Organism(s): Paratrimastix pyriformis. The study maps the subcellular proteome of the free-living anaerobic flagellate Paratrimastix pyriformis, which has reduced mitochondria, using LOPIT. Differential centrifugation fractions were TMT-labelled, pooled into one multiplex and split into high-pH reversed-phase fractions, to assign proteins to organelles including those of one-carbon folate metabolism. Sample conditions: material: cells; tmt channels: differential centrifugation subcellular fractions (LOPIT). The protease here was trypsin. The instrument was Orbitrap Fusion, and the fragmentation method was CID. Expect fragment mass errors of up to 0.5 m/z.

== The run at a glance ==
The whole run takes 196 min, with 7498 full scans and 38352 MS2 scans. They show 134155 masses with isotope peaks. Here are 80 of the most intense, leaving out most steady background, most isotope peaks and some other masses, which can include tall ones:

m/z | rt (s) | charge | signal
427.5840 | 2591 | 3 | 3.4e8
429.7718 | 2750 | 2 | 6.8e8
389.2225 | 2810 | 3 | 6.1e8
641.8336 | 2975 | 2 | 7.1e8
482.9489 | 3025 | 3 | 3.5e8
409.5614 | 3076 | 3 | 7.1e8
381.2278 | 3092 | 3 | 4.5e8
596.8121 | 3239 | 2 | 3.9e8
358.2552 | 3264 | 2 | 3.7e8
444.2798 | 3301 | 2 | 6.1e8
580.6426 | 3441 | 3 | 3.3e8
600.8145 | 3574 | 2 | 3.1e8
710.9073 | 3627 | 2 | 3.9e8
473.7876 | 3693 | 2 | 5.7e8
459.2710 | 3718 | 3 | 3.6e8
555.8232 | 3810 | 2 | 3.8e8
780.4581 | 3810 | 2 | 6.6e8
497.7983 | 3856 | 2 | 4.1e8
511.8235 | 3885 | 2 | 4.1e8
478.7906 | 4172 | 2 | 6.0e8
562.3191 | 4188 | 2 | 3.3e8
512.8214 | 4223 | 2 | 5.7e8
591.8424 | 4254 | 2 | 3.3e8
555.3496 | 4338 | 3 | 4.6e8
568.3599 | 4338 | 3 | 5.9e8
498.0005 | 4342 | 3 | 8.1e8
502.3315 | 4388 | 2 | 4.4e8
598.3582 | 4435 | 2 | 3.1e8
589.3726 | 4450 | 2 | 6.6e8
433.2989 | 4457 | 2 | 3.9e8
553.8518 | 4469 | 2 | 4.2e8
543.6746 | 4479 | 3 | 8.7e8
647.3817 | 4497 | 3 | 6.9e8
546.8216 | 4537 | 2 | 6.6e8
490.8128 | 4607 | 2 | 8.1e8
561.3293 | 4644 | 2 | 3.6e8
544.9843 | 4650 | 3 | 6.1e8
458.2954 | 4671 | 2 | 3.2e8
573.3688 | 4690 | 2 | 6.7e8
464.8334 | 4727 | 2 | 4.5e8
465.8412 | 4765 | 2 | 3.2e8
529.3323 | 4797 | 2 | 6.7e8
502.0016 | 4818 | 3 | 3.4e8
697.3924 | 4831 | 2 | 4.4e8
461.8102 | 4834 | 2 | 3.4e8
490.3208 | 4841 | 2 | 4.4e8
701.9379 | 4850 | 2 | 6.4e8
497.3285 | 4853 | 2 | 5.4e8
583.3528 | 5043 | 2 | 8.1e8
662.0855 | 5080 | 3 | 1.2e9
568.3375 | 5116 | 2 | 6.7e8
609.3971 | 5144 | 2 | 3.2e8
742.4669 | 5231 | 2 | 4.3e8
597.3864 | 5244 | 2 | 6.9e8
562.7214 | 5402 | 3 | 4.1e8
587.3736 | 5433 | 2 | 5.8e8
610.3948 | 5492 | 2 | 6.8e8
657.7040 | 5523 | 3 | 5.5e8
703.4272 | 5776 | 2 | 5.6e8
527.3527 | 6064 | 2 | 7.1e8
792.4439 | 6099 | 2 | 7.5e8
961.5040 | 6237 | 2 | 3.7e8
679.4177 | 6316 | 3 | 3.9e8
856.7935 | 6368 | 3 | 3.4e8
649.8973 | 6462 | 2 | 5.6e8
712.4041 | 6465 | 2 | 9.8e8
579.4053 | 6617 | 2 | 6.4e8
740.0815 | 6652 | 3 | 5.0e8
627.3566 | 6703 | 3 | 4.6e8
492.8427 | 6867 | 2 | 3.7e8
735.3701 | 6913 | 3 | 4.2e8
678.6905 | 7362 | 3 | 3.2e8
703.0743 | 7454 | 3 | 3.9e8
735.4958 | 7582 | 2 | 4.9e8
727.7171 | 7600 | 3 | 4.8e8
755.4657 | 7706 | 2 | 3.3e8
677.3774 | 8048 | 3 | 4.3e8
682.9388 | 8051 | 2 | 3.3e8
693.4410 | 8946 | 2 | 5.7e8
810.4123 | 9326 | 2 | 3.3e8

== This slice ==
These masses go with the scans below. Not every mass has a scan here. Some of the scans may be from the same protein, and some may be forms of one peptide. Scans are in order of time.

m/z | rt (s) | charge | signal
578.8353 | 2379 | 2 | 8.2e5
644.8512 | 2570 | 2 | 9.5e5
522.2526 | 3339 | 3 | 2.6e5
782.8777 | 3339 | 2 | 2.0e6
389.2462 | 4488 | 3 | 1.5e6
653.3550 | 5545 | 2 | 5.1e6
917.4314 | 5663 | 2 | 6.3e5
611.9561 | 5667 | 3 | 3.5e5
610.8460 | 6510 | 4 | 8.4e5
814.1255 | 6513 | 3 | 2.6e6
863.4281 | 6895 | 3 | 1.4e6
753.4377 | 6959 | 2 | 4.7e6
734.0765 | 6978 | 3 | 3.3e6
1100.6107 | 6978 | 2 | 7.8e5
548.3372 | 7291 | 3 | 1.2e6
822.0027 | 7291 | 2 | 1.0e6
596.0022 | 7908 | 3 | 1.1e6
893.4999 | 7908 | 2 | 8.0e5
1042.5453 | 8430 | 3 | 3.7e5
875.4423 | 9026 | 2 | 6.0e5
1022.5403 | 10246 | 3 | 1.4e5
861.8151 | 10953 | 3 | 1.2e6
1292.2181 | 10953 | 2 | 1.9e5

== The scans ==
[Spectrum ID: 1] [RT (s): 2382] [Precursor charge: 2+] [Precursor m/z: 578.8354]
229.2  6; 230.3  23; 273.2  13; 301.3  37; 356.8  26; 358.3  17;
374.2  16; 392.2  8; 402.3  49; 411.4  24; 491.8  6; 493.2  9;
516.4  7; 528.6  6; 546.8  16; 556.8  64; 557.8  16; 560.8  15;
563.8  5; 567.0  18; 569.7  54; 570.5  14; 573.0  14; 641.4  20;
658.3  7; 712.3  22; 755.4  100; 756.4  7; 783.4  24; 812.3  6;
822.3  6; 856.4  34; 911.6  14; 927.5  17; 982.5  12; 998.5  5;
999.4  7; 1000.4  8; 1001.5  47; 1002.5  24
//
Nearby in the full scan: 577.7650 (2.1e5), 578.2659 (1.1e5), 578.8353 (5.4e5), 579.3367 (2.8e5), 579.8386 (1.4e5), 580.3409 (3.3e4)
Assigned peaks:
* 516.4 = y5
* 658.3 = y7
* 755.4 = y8
* 856.4 = y9
* 301.3 = b1
* 402.3 = b2
* 641.4 = b5
* 712.3 = b6
* 783.4 = b7
* 911.6 = b8
* 982.5 = b9
* 229.2 = y2-NH3
* 273.2 = a1
* 374.2 = y3 or a2
* 569.7 = p-H2O++
* 756.4 = y8 M+1
Peptide call: [TMT6plex]-ATPAAAAQAR
Conf.: 99%

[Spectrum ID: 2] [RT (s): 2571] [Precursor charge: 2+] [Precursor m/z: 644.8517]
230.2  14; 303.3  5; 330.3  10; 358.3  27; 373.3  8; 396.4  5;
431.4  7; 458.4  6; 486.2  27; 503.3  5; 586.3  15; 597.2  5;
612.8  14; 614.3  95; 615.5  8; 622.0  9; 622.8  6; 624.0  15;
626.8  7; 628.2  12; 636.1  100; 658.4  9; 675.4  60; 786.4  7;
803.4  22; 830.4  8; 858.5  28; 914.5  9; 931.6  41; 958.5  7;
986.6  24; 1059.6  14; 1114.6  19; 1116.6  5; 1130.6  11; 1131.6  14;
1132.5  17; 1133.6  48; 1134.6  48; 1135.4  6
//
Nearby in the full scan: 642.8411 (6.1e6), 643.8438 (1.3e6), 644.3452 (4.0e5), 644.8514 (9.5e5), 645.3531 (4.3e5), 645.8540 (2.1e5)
Assigned peaks:
* 303.3 = y2
* 431.4 = y3
* 675.4 = y5
* 803.4 = y6
* 931.6 = y7
* 358.3 = b1
* 486.2 = b2
* 614.3 = b3
* 858.5 = b5
* 986.6 = b6
* 1114.6 = b7
* 658.4 = y5-NH3
* 786.4 = y6-NH3
* 914.5 = y7-NH3
* 597.2 = b3-NH3
* 330.3 = a1
* 458.4 = a2
* 586.3 = a3
* 830.4 = a5
* 958.5 = a6
* 636.1 = p-H2O++
* 615.5 = b3 M+1
Peptide call: [TMT6plex]-QQQPFQQR
Conf.: 99%

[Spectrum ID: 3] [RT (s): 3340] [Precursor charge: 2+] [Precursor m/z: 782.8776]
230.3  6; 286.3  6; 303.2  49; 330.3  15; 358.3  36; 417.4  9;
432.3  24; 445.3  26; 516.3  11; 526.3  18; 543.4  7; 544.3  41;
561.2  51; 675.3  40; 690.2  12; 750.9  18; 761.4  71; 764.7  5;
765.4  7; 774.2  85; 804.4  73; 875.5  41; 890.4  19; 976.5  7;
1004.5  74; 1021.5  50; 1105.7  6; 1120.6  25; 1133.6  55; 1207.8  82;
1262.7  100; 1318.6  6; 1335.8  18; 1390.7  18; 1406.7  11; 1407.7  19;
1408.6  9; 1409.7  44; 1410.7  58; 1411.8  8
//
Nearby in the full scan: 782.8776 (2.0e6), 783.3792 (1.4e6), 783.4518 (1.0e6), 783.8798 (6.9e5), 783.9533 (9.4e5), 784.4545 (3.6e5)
Assigned peaks:
* 303.2 = y2
* 432.3 = y3
* 561.2 = y4
* 690.2 = y5
* 761.4 = y6
* 890.4 = y7
* 1021.5 = y8
* 1120.6 = y9
* 358.3 = b1
* 445.3 = b2
* 544.3 = b3
* 675.3 = b4
* 804.4 = b5
* 875.5 = b6
* 1004.5 = b7
* 1133.6 = b8
* 1262.7 = b9
* 1390.7 = b10
* 286.3 = y2-NH3
* 543.4 = y4-H2O
* 526.3 = b3-H2O
* 330.3 = a1
* 417.4 = a2
* 516.3 = a3
* 976.5 = a7
* 1105.7 = a8
* 774.2 = p-H2O++
Peptide call: [TMT6plex]-QSVMEAEEEQR
Conf.: 99%

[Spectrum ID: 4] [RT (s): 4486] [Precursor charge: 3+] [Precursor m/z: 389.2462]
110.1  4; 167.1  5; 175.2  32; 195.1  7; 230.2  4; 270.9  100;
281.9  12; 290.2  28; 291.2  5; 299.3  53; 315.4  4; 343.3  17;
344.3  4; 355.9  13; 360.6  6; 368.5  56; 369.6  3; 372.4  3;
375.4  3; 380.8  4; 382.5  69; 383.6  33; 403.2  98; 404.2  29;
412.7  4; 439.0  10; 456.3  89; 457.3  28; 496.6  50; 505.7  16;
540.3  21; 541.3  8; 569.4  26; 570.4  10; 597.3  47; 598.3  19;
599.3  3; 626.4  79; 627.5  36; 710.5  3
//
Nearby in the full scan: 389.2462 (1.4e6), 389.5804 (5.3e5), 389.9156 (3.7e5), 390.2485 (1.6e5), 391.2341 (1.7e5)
Assigned peaks:
* 175.2 = y1
* 290.2 = y2
* 403.2 = y3
* 540.3 = y4
* 270.9 = y4++
* 597.3 = y5
* 299.3 = y5++
* 710.5 = y6
* 355.9 = y6++
* 343.3 = b1
* 456.3 = b2
* 569.4 = b3
* 626.4 = b4
* 382.5 = b5++
* 439.0 = b6++
* 496.6 = b7++
* 315.4 = a1
* 110.1 = imm(H)
* 404.2 = y3 M+1
* 457.3 = b2 M+1
* 541.3 = y4 M+1
* 570.4 = b3 M+1
* 598.3 = y5 M+1
* 627.5 = b4 M+1
Peptide call: [TMT6plex]-IIIGHLDR
Conf.: 99%

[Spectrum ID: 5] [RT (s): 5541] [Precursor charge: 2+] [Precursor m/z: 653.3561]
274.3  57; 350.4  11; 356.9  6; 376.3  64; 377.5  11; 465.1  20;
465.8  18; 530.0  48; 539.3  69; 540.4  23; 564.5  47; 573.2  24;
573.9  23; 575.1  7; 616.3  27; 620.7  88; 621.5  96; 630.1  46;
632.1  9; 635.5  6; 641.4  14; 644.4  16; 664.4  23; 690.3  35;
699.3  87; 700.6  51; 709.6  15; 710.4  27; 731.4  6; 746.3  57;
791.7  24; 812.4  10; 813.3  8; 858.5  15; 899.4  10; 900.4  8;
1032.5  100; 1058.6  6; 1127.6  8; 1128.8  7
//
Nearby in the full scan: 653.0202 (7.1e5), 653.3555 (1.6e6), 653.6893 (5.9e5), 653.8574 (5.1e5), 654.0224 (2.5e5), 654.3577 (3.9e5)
Assigned peaks:
* 274.3 = y2
* 616.3 = y6
* 731.4 = y7
* 690.3 = b4
* 1032.5 = b8
* 899.4 = b7-H2O
* 644.4 = p-H2O++
Peptide call: [TMT6plex]-TMLDGVADVR
Conf.: 90%

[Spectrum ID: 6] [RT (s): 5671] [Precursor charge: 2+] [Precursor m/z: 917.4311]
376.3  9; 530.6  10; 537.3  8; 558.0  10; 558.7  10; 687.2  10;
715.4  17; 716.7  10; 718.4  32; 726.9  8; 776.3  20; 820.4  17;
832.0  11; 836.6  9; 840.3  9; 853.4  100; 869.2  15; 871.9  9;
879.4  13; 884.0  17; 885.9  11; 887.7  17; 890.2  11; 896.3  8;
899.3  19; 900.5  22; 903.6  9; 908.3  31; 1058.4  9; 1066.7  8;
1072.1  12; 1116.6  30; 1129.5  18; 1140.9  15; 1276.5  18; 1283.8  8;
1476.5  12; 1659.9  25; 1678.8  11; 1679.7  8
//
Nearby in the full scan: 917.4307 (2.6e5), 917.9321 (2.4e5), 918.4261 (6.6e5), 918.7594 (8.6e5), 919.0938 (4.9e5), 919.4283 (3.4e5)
Assigned peaks:
* 776.3 = y7
* 1116.6 = y10
* 1276.5 = y11
* 1476.5 = y13
* 718.4 = b5
* 1058.4 = b8
* 1129.5 = b9
* 1659.9 = b14
* 908.3 = p-H2O++
Peptide call: [TMT6plex]-GAAEC[Carbamidomethyl]PGWAWGATDR
Conf.: 90%

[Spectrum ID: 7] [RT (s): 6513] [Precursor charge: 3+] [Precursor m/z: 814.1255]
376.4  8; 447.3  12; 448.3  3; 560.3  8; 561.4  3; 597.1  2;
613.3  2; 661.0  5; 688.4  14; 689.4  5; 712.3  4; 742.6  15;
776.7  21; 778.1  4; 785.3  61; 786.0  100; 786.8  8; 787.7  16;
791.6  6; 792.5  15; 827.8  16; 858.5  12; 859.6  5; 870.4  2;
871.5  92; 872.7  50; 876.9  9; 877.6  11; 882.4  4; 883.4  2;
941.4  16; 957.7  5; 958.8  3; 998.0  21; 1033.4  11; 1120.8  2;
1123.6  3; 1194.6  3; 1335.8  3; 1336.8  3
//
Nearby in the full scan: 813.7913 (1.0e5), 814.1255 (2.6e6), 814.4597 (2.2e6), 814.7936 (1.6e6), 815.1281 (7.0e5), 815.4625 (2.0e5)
Assigned peaks:
* 376.4 = y1
* 447.3 = y2
* 560.3 = y3
* 688.4 = y4
* 787.7 = y5
* 858.5 = y6
* 957.7 = y7
* 1120.8 = y8
* 1335.8 = y10
* 785.3 = y12++
* 597.1 = b9++
* 661.0 = b10++
* 742.6 = b11++
* 827.8 = b13++
* 876.9 = b14++
* 941.4 = b15++
* 998.0 = b16++
* 1033.4 = b17++
* 776.7 = y12-H2O++ or y12-NH3++
* 871.5 = b6 or y14++
* 448.3 = y2 M+1
* 561.4 = y3 M+1
* 689.4 = y4 M+1
* 859.6 = y6 M+1
* 958.8 = y7 M+1
* 1336.8 = y10 M+1
Peptide call: [TMT6plex]-DLLQGDPHSQYVAVQLAK[TMT6plex]
Conf.: 99%

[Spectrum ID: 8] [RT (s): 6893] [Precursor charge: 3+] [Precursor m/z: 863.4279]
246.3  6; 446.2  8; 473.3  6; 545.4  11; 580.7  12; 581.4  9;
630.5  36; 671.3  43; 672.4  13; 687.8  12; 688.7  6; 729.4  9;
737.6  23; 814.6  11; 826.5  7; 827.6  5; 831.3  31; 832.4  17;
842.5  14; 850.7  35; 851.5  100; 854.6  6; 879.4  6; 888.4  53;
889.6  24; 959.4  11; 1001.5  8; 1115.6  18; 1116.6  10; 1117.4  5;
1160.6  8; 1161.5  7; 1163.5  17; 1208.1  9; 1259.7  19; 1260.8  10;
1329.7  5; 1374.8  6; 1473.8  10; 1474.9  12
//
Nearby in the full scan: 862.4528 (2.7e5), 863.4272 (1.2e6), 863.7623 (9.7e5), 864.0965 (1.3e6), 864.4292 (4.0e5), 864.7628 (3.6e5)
Assigned peaks:
* 246.3 = y2
* 446.2 = y4
* 671.3 = y6
* 831.3 = y7
* 888.4 = y8
* 1001.5 = y9
* 1329.7 = y12
* 814.6 = b5
* 545.4 = b7++
* 1160.6 = b8
* 1259.7 = b9
* 630.5 = b9++
* 1374.8 = b10
* 687.8 = b10++
* 1473.8 = b11
* 737.6 = b11++
* 850.7 = b13++
* 959.4 = b15++
* 1208.1 = b20++
* 1115.6 = y10 or b18++
* 672.4 = y6 M+1
* 832.4 = y7 M+1
* 1161.5 = b8 M+1
* 1260.8 = b9 M+1
* 1474.9 = b11 M+1
Peptide call: [TMT6plex]-LVENEC[Carbamidomethyl]DAVDVNLGC[Carbamidomethyl]PQSIAR
Conf.: 99%

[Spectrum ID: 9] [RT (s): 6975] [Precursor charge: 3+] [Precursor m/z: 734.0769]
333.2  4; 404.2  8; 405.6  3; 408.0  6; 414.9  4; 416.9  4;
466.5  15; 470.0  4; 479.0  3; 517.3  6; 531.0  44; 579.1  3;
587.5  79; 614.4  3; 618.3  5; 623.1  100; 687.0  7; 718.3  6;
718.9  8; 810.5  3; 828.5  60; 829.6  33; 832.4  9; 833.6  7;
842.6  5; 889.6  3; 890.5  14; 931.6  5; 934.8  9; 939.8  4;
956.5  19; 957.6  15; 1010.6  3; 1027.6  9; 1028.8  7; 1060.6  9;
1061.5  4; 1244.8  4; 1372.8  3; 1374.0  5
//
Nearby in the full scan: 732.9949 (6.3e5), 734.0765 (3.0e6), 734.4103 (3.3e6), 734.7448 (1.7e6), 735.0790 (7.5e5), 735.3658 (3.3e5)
Assigned peaks:
* 333.2 = y3
* 404.2 = y4
* 517.3 = y5
* 828.5 = y8
* 414.9 = y8++
* 956.5 = y9
* 479.0 = y9++
* 1027.6 = y10
* 832.4 = b7
* 931.6 = b8
* 466.5 = b8++
* 1060.6 = b9
* 531.0 = b9++
* 587.5 = b10++
* 1244.8 = b11
* 623.1 = b11++
* 1372.8 = b12
* 687.0 = b12++
* 842.6 = b15++
* 934.8 = b17++
* 810.5 = y8-H2O
* 1010.6 = y10-NH3
* 890.5 = b16-H2O++ or b16-NH3++
* 829.6 = y8 M+1
* 957.6 = y9 M+1
* 1061.5 = b9 M+1
Peptide call: [TMT6plex]-SNASGSVVELAQPLTIAGTR
Conf.: 99%

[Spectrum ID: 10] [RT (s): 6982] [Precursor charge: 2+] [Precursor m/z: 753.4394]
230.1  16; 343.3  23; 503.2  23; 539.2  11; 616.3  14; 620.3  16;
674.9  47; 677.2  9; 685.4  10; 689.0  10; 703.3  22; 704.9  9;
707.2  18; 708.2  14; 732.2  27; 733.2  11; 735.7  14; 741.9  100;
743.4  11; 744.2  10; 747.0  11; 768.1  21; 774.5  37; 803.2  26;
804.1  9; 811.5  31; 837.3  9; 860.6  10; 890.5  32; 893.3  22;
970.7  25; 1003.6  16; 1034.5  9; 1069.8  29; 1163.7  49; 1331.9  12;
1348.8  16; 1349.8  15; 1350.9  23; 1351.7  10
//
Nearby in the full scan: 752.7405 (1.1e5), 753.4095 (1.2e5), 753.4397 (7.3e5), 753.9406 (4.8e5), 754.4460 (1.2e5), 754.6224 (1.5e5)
Assigned peaks:
* 890.5 = y8
* 1003.6 = y9
* 1163.7 = y10
* 343.3 = b1
* 503.2 = b2
* 616.3 = b3
* 703.3 = b4
* 774.5 = b5
* 970.7 = b7
* 1069.8 = b8
* 1331.9 = b10
* 685.4 = b4-H2O
Peptide call: [TMT6plex]-LC[Carbamidomethyl]LSAPVVYVR
Conf.: 99%

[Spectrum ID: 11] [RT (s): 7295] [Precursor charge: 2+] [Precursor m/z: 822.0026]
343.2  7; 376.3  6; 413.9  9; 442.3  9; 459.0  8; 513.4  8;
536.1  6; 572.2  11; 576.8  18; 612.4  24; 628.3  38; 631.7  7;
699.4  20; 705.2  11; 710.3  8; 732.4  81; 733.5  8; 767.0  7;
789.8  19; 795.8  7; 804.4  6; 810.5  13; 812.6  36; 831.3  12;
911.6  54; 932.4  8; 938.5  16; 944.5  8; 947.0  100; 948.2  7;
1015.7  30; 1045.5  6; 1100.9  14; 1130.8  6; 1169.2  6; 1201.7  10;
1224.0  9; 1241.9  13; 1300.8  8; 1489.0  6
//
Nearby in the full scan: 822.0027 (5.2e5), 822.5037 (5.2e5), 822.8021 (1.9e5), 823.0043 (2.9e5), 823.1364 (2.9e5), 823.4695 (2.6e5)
Assigned peaks:
* 376.3 = y1
* 732.4 = y4
* 831.3 = y5
* 944.5 = y6
* 1015.7 = y7
* 1130.8 = y8
* 1201.7 = y9
* 1300.8 = y10
* 343.2 = b1
* 442.3 = b2
* 513.4 = b3
* 628.3 = b4
* 699.4 = b5
* 812.6 = b6
* 911.6 = b7
* 733.5 = y4 M+1
Peptide call: [TMT6plex]-LVADALVPVC[Carbamidomethyl]K[TMT6plex]
Conf.: 99%

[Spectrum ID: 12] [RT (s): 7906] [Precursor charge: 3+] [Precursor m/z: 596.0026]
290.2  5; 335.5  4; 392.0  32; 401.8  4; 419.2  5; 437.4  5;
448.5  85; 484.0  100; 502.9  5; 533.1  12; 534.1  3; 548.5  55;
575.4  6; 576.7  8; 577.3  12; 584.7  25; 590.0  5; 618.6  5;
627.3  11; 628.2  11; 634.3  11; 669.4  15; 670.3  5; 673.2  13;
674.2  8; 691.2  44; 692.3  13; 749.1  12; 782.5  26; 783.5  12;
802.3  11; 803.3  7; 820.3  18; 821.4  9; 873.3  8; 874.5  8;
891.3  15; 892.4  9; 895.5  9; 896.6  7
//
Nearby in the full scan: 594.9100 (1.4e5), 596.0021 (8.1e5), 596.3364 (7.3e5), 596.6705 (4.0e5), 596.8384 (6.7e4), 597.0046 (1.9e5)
Assigned peaks:
* 290.2 = y2
* 419.2 = y3
* 533.1 = y4
* 634.3 = y5
* 691.2 = y6
* 820.3 = y7
* 891.3 = y8
* 502.9 = y9++
* 669.4 = b5
* 782.5 = b6
* 392.0 = b6++
* 895.5 = b7
* 448.5 = b7++
* 484.0 = b8++
* 548.5 = b9++
* 577.3 = b10++
* 627.3 = b11++
* 749.1 = b13++
* 673.2 = y6-H2O
* 802.3 = y7-H2O
* 873.3 = y8-H2O
* 590.0 = p-H2O+++
* 534.1 = y4 M+1
* 670.3 = b5 M+1
* 692.3 = y6 M+1
* 783.5 = b6 M+1
* 821.4 = y7 M+1
* 892.4 = y8 M+1
Peptide call: [TMT6plex]-ILAAALLAEGTNEDR
Conf.: 99%

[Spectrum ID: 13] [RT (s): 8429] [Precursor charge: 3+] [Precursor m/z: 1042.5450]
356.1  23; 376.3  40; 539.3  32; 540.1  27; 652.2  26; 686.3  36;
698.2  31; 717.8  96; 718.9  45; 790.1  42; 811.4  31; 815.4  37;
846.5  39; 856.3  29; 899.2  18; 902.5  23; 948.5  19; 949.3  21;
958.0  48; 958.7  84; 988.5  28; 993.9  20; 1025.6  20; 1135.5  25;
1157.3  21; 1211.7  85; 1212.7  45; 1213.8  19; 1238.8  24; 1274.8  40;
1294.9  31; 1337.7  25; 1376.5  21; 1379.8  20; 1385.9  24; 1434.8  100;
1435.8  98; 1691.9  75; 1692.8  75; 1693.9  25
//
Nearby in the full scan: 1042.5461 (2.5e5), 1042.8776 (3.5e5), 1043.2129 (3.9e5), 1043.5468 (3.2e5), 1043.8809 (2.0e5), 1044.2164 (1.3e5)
Assigned peaks:
* 376.3 = y1
* 539.3 = y2
* 686.3 = y3
* 988.5 = y6
* 1135.5 = y7
* 1337.7 = y9
* 1434.8 = y10
* 717.8 = y10++
* 958.0 = y16++
* 1385.9 = y24++
* 356.1 = b3
* 652.2 = b6
* 815.4 = b7
* 1211.7 = b11
* 1379.8 = b13
* 790.1 = b16++
* 1691.9 = b17
* 846.5 = b17++
* 949.3 = y16-H2O++ or y16-NH3++
* 1212.7 = b11 M+1
* 1435.8 = y10 M+1
* 1692.8 = b17 M+1
Peptide call: NLQPAQYGPLEPAGAAIPTTFSSQFYK[TMT6plex]
Conf.: 90%

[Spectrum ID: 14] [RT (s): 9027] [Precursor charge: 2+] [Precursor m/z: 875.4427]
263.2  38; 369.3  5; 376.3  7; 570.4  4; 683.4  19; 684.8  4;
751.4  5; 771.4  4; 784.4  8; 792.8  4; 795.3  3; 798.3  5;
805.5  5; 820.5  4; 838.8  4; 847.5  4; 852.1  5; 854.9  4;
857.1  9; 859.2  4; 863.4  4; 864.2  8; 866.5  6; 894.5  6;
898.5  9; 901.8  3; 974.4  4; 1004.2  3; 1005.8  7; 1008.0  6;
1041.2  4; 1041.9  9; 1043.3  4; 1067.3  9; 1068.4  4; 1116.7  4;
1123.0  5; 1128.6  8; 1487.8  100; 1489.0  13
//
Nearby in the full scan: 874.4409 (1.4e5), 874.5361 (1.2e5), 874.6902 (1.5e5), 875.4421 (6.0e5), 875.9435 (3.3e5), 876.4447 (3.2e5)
Assigned peaks:
* 263.2 = y2
* 852.1 = y7
* 1067.3 = y9
* 570.4 = b3
* 683.4 = b4
* 784.4 = b5
* 898.5 = b6
* 1128.6 = b8
* 1487.8 = b11
* 866.5 = p-H2O++
* 1068.4 = y9 M+1
* 1489.0 = b11 M+1
Peptide call: [TMT6plex]-INLITNTEDDEPF
Conf.: 99%

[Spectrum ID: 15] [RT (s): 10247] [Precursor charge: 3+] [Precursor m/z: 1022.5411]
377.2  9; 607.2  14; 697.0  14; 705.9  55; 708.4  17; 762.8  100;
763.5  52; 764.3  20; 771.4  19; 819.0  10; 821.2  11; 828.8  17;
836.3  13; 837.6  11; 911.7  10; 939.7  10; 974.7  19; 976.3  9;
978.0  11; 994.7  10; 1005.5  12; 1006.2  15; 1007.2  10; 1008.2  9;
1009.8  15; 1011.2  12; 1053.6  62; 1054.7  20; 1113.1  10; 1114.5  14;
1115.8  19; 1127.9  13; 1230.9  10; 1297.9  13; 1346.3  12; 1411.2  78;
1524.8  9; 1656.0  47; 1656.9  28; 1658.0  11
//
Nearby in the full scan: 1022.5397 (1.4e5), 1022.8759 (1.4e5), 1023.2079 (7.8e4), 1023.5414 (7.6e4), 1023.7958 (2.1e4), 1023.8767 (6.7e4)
Assigned peaks:
* 607.2 = y3
* 708.4 = y4
* 836.3 = y5
* 1114.5 = y7
* 705.9 = y10++
* 771.4 = y11++
* 1127.9 = y18++
* 1053.6 = b9
* 1297.9 = b11
* 1524.8 = b13
* 762.8 = b13++
* 1656.0 = b14
* 828.8 = b14++
* 1115.8 = b19++
* 819.0 = y12-H2O++
* 1054.7 = b9 M+1
* 1656.9 = b14 M+1
Peptide call: [TMT6plex]-VESPLGAGLPFNLMPQAMFQTC[Carbamidomethyl]AK[TMT6plex]
Conf.: 90%

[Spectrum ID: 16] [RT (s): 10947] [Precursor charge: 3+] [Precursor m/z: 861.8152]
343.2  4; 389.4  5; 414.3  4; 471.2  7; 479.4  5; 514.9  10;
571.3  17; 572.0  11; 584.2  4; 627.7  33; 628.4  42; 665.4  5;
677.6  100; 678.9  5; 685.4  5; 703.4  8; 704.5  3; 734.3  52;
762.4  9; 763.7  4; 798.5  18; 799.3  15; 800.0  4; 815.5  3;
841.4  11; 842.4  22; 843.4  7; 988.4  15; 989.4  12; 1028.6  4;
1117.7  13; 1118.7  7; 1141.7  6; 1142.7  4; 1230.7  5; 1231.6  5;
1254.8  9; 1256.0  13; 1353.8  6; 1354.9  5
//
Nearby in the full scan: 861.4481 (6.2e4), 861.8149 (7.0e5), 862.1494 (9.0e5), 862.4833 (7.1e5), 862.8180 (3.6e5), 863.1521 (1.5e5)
Assigned peaks:
* 389.4 = y3
* 762.4 = y6
* 988.4 = y8
* 1117.7 = y9
* 1230.7 = y10
* 343.2 = b1
* 414.3 = b2
* 1028.6 = b8
* 514.9 = b8++
* 1141.7 = b9
* 571.3 = b9++
* 1254.8 = b10
* 628.4 = b10++
* 1353.8 = b11
* 677.6 = b11++
* 734.3 = b12++
* 798.5 = b13++
* 841.4 = y7-H2O
* 842.4 = b6-H2O or y7-NH3
* 1118.7 = y9 M+1
* 1142.7 = b9 M+1
* 1231.6 = y10 M+1
* 1354.9 = b11 M+1
Peptide call: [TMT6plex]-LAPSFDPALIVLEEPPFELTR
Conf.: 99%

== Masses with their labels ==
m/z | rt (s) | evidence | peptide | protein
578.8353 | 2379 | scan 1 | [TMT6plex]-ATPAAAAQAR | Telomere length regulation protein conserved domain-containing protein (A0ABQ8UE57)
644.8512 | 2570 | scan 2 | [TMT6plex]-QQQPFQQR | polynucleotide adenylyltransferase (A0ABQ8UFN2)
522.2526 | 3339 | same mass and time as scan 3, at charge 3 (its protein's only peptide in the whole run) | [TMT6plex]-QSVMEAEEEQR | Uncharacterized protein (A0ABQ8UAD4) (rests on one peptide)
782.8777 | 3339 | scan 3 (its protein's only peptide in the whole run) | [TMT6plex]-QSVMEAEEEQR | Uncharacterized protein (A0ABQ8UAD4) (rests on one peptide)
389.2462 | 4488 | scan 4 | [TMT6plex]-IIIGHLDR | polynucleotide adenylyltransferase (A0ABQ8UFN2)
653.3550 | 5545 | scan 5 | [TMT6plex]-TMLDGVADVR | Regulatory protein SIR2 homolog 7 (A0ABQ8UVK0)
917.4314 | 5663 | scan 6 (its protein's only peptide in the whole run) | [TMT6plex]-GAAEC[Carbamidomethyl]PGWAWGATDR | CUB domain-containing protein (A0ABQ8UKI4) (rests on one peptide)
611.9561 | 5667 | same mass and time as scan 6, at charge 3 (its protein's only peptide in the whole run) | [TMT6plex]-GAAEC[Carbamidomethyl]PGWAWGATDR | CUB domain-containing protein (A0ABQ8UKI4) (rests on one peptide)
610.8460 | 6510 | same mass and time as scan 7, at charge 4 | [TMT6plex]-DLLQGDPHSQYVAVQLAK[TMT6plex] | Telomere length regulation protein conserved domain-containing protein (A0ABQ8UE57)
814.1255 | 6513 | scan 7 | [TMT6plex]-DLLQGDPHSQYVAVQLAK[TMT6plex] | Telomere length regulation protein conserved domain-containing protein (A0ABQ8UE57)
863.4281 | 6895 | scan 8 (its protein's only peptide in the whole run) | [TMT6plex]-LVENEC[Carbamidomethyl]DAVDVNLGC[Carbamidomethyl]PQSIAR | tRNA-dihydrouridine(16/17) synthase [NAD(P)(+)] (A0ABQ8UJJ8) (rests on one peptide)
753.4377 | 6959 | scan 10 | [TMT6plex]-LC[Carbamidomethyl]LSAPVVYVR | Telomere length regulation protein conserved domain-containing protein (A0ABQ8UE57)
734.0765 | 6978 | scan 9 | [TMT6plex]-SNASGSVVELAQPLTIAGTR | Phytoene dehydrogenase (A0ABQ8UIA1)
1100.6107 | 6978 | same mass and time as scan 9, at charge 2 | [TMT6plex]-SNASGSVVELAQPLTIAGTR | Phytoene dehydrogenase (A0ABQ8UIA1)
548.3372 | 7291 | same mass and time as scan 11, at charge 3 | [TMT6plex]-LVADALVPVC[Carbamidomethyl]K[TMT6plex] | polynucleotide adenylyltransferase (A0ABQ8UFN2)
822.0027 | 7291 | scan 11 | [TMT6plex]-LVADALVPVC[Carbamidomethyl]K[TMT6plex] | polynucleotide adenylyltransferase (A0ABQ8UFN2)
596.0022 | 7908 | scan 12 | [TMT6plex]-ILAAALLAEGTNEDR | Telomere length regulation protein conserved domain-containing protein (A0ABQ8UE57)
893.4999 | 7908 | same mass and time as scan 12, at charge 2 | [TMT6plex]-ILAAALLAEGTNEDR | Telomere length regulation protein conserved domain-containing protein (A0ABQ8UE57)
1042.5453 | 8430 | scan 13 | NLQPAQYGPLEPAGAAIPTTFSSQFYK[TMT6plex] | Uncharacterized protein (A0ABQ8UB27)
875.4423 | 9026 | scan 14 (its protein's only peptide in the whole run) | [TMT6plex]-INLITNTEDDEPF | Transcriptional adapter 2-alpha (A0ABQ8UWW6) (rests on one peptide)
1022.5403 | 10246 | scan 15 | [TMT6plex]-VESPLGAGLPFNLMPQAMFQTC[Carbamidomethyl]AK[TMT6plex] | Telomere length regulation protein conserved domain-containing protein (A0ABQ8UE57)
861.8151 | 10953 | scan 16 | [TMT6plex]-LAPSFDPALIVLEEPPFELTR | Regulatory protein SIR2 homolog 7 (A0ABQ8UVK0)
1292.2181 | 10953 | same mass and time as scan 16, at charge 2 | [TMT6plex]-LAPSFDPALIVLEEPPFELTR | Regulatory protein SIR2 homolog 7 (A0ABQ8UVK0)

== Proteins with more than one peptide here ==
- Scans 1, 7, 10, 12 and 15: 5 peptides of Telomere length regulation protein conserved domain-containing protein (PAPYR_6930, A0ABQ8UE57). These scans cover residues 42-59, 69-79, 437-451, 1665-1674 and 2068-2091 of its 2213 residues.
- Scans 2, 4 and 11: 3 peptides of polynucleotide adenylyltransferase (PAPYR_7757, A0ABQ8UFN2). These scans cover residues 60-67, 151-158 and 1104-1114 of its 1525 residues.
- Scans 5 and 16: 2 peptides of Regulatory protein SIR2 homolog 7 (PAPYR_378, A0ABQ8UVK0). These scans cover residues 227-236 and 310-330 of its 377 residues.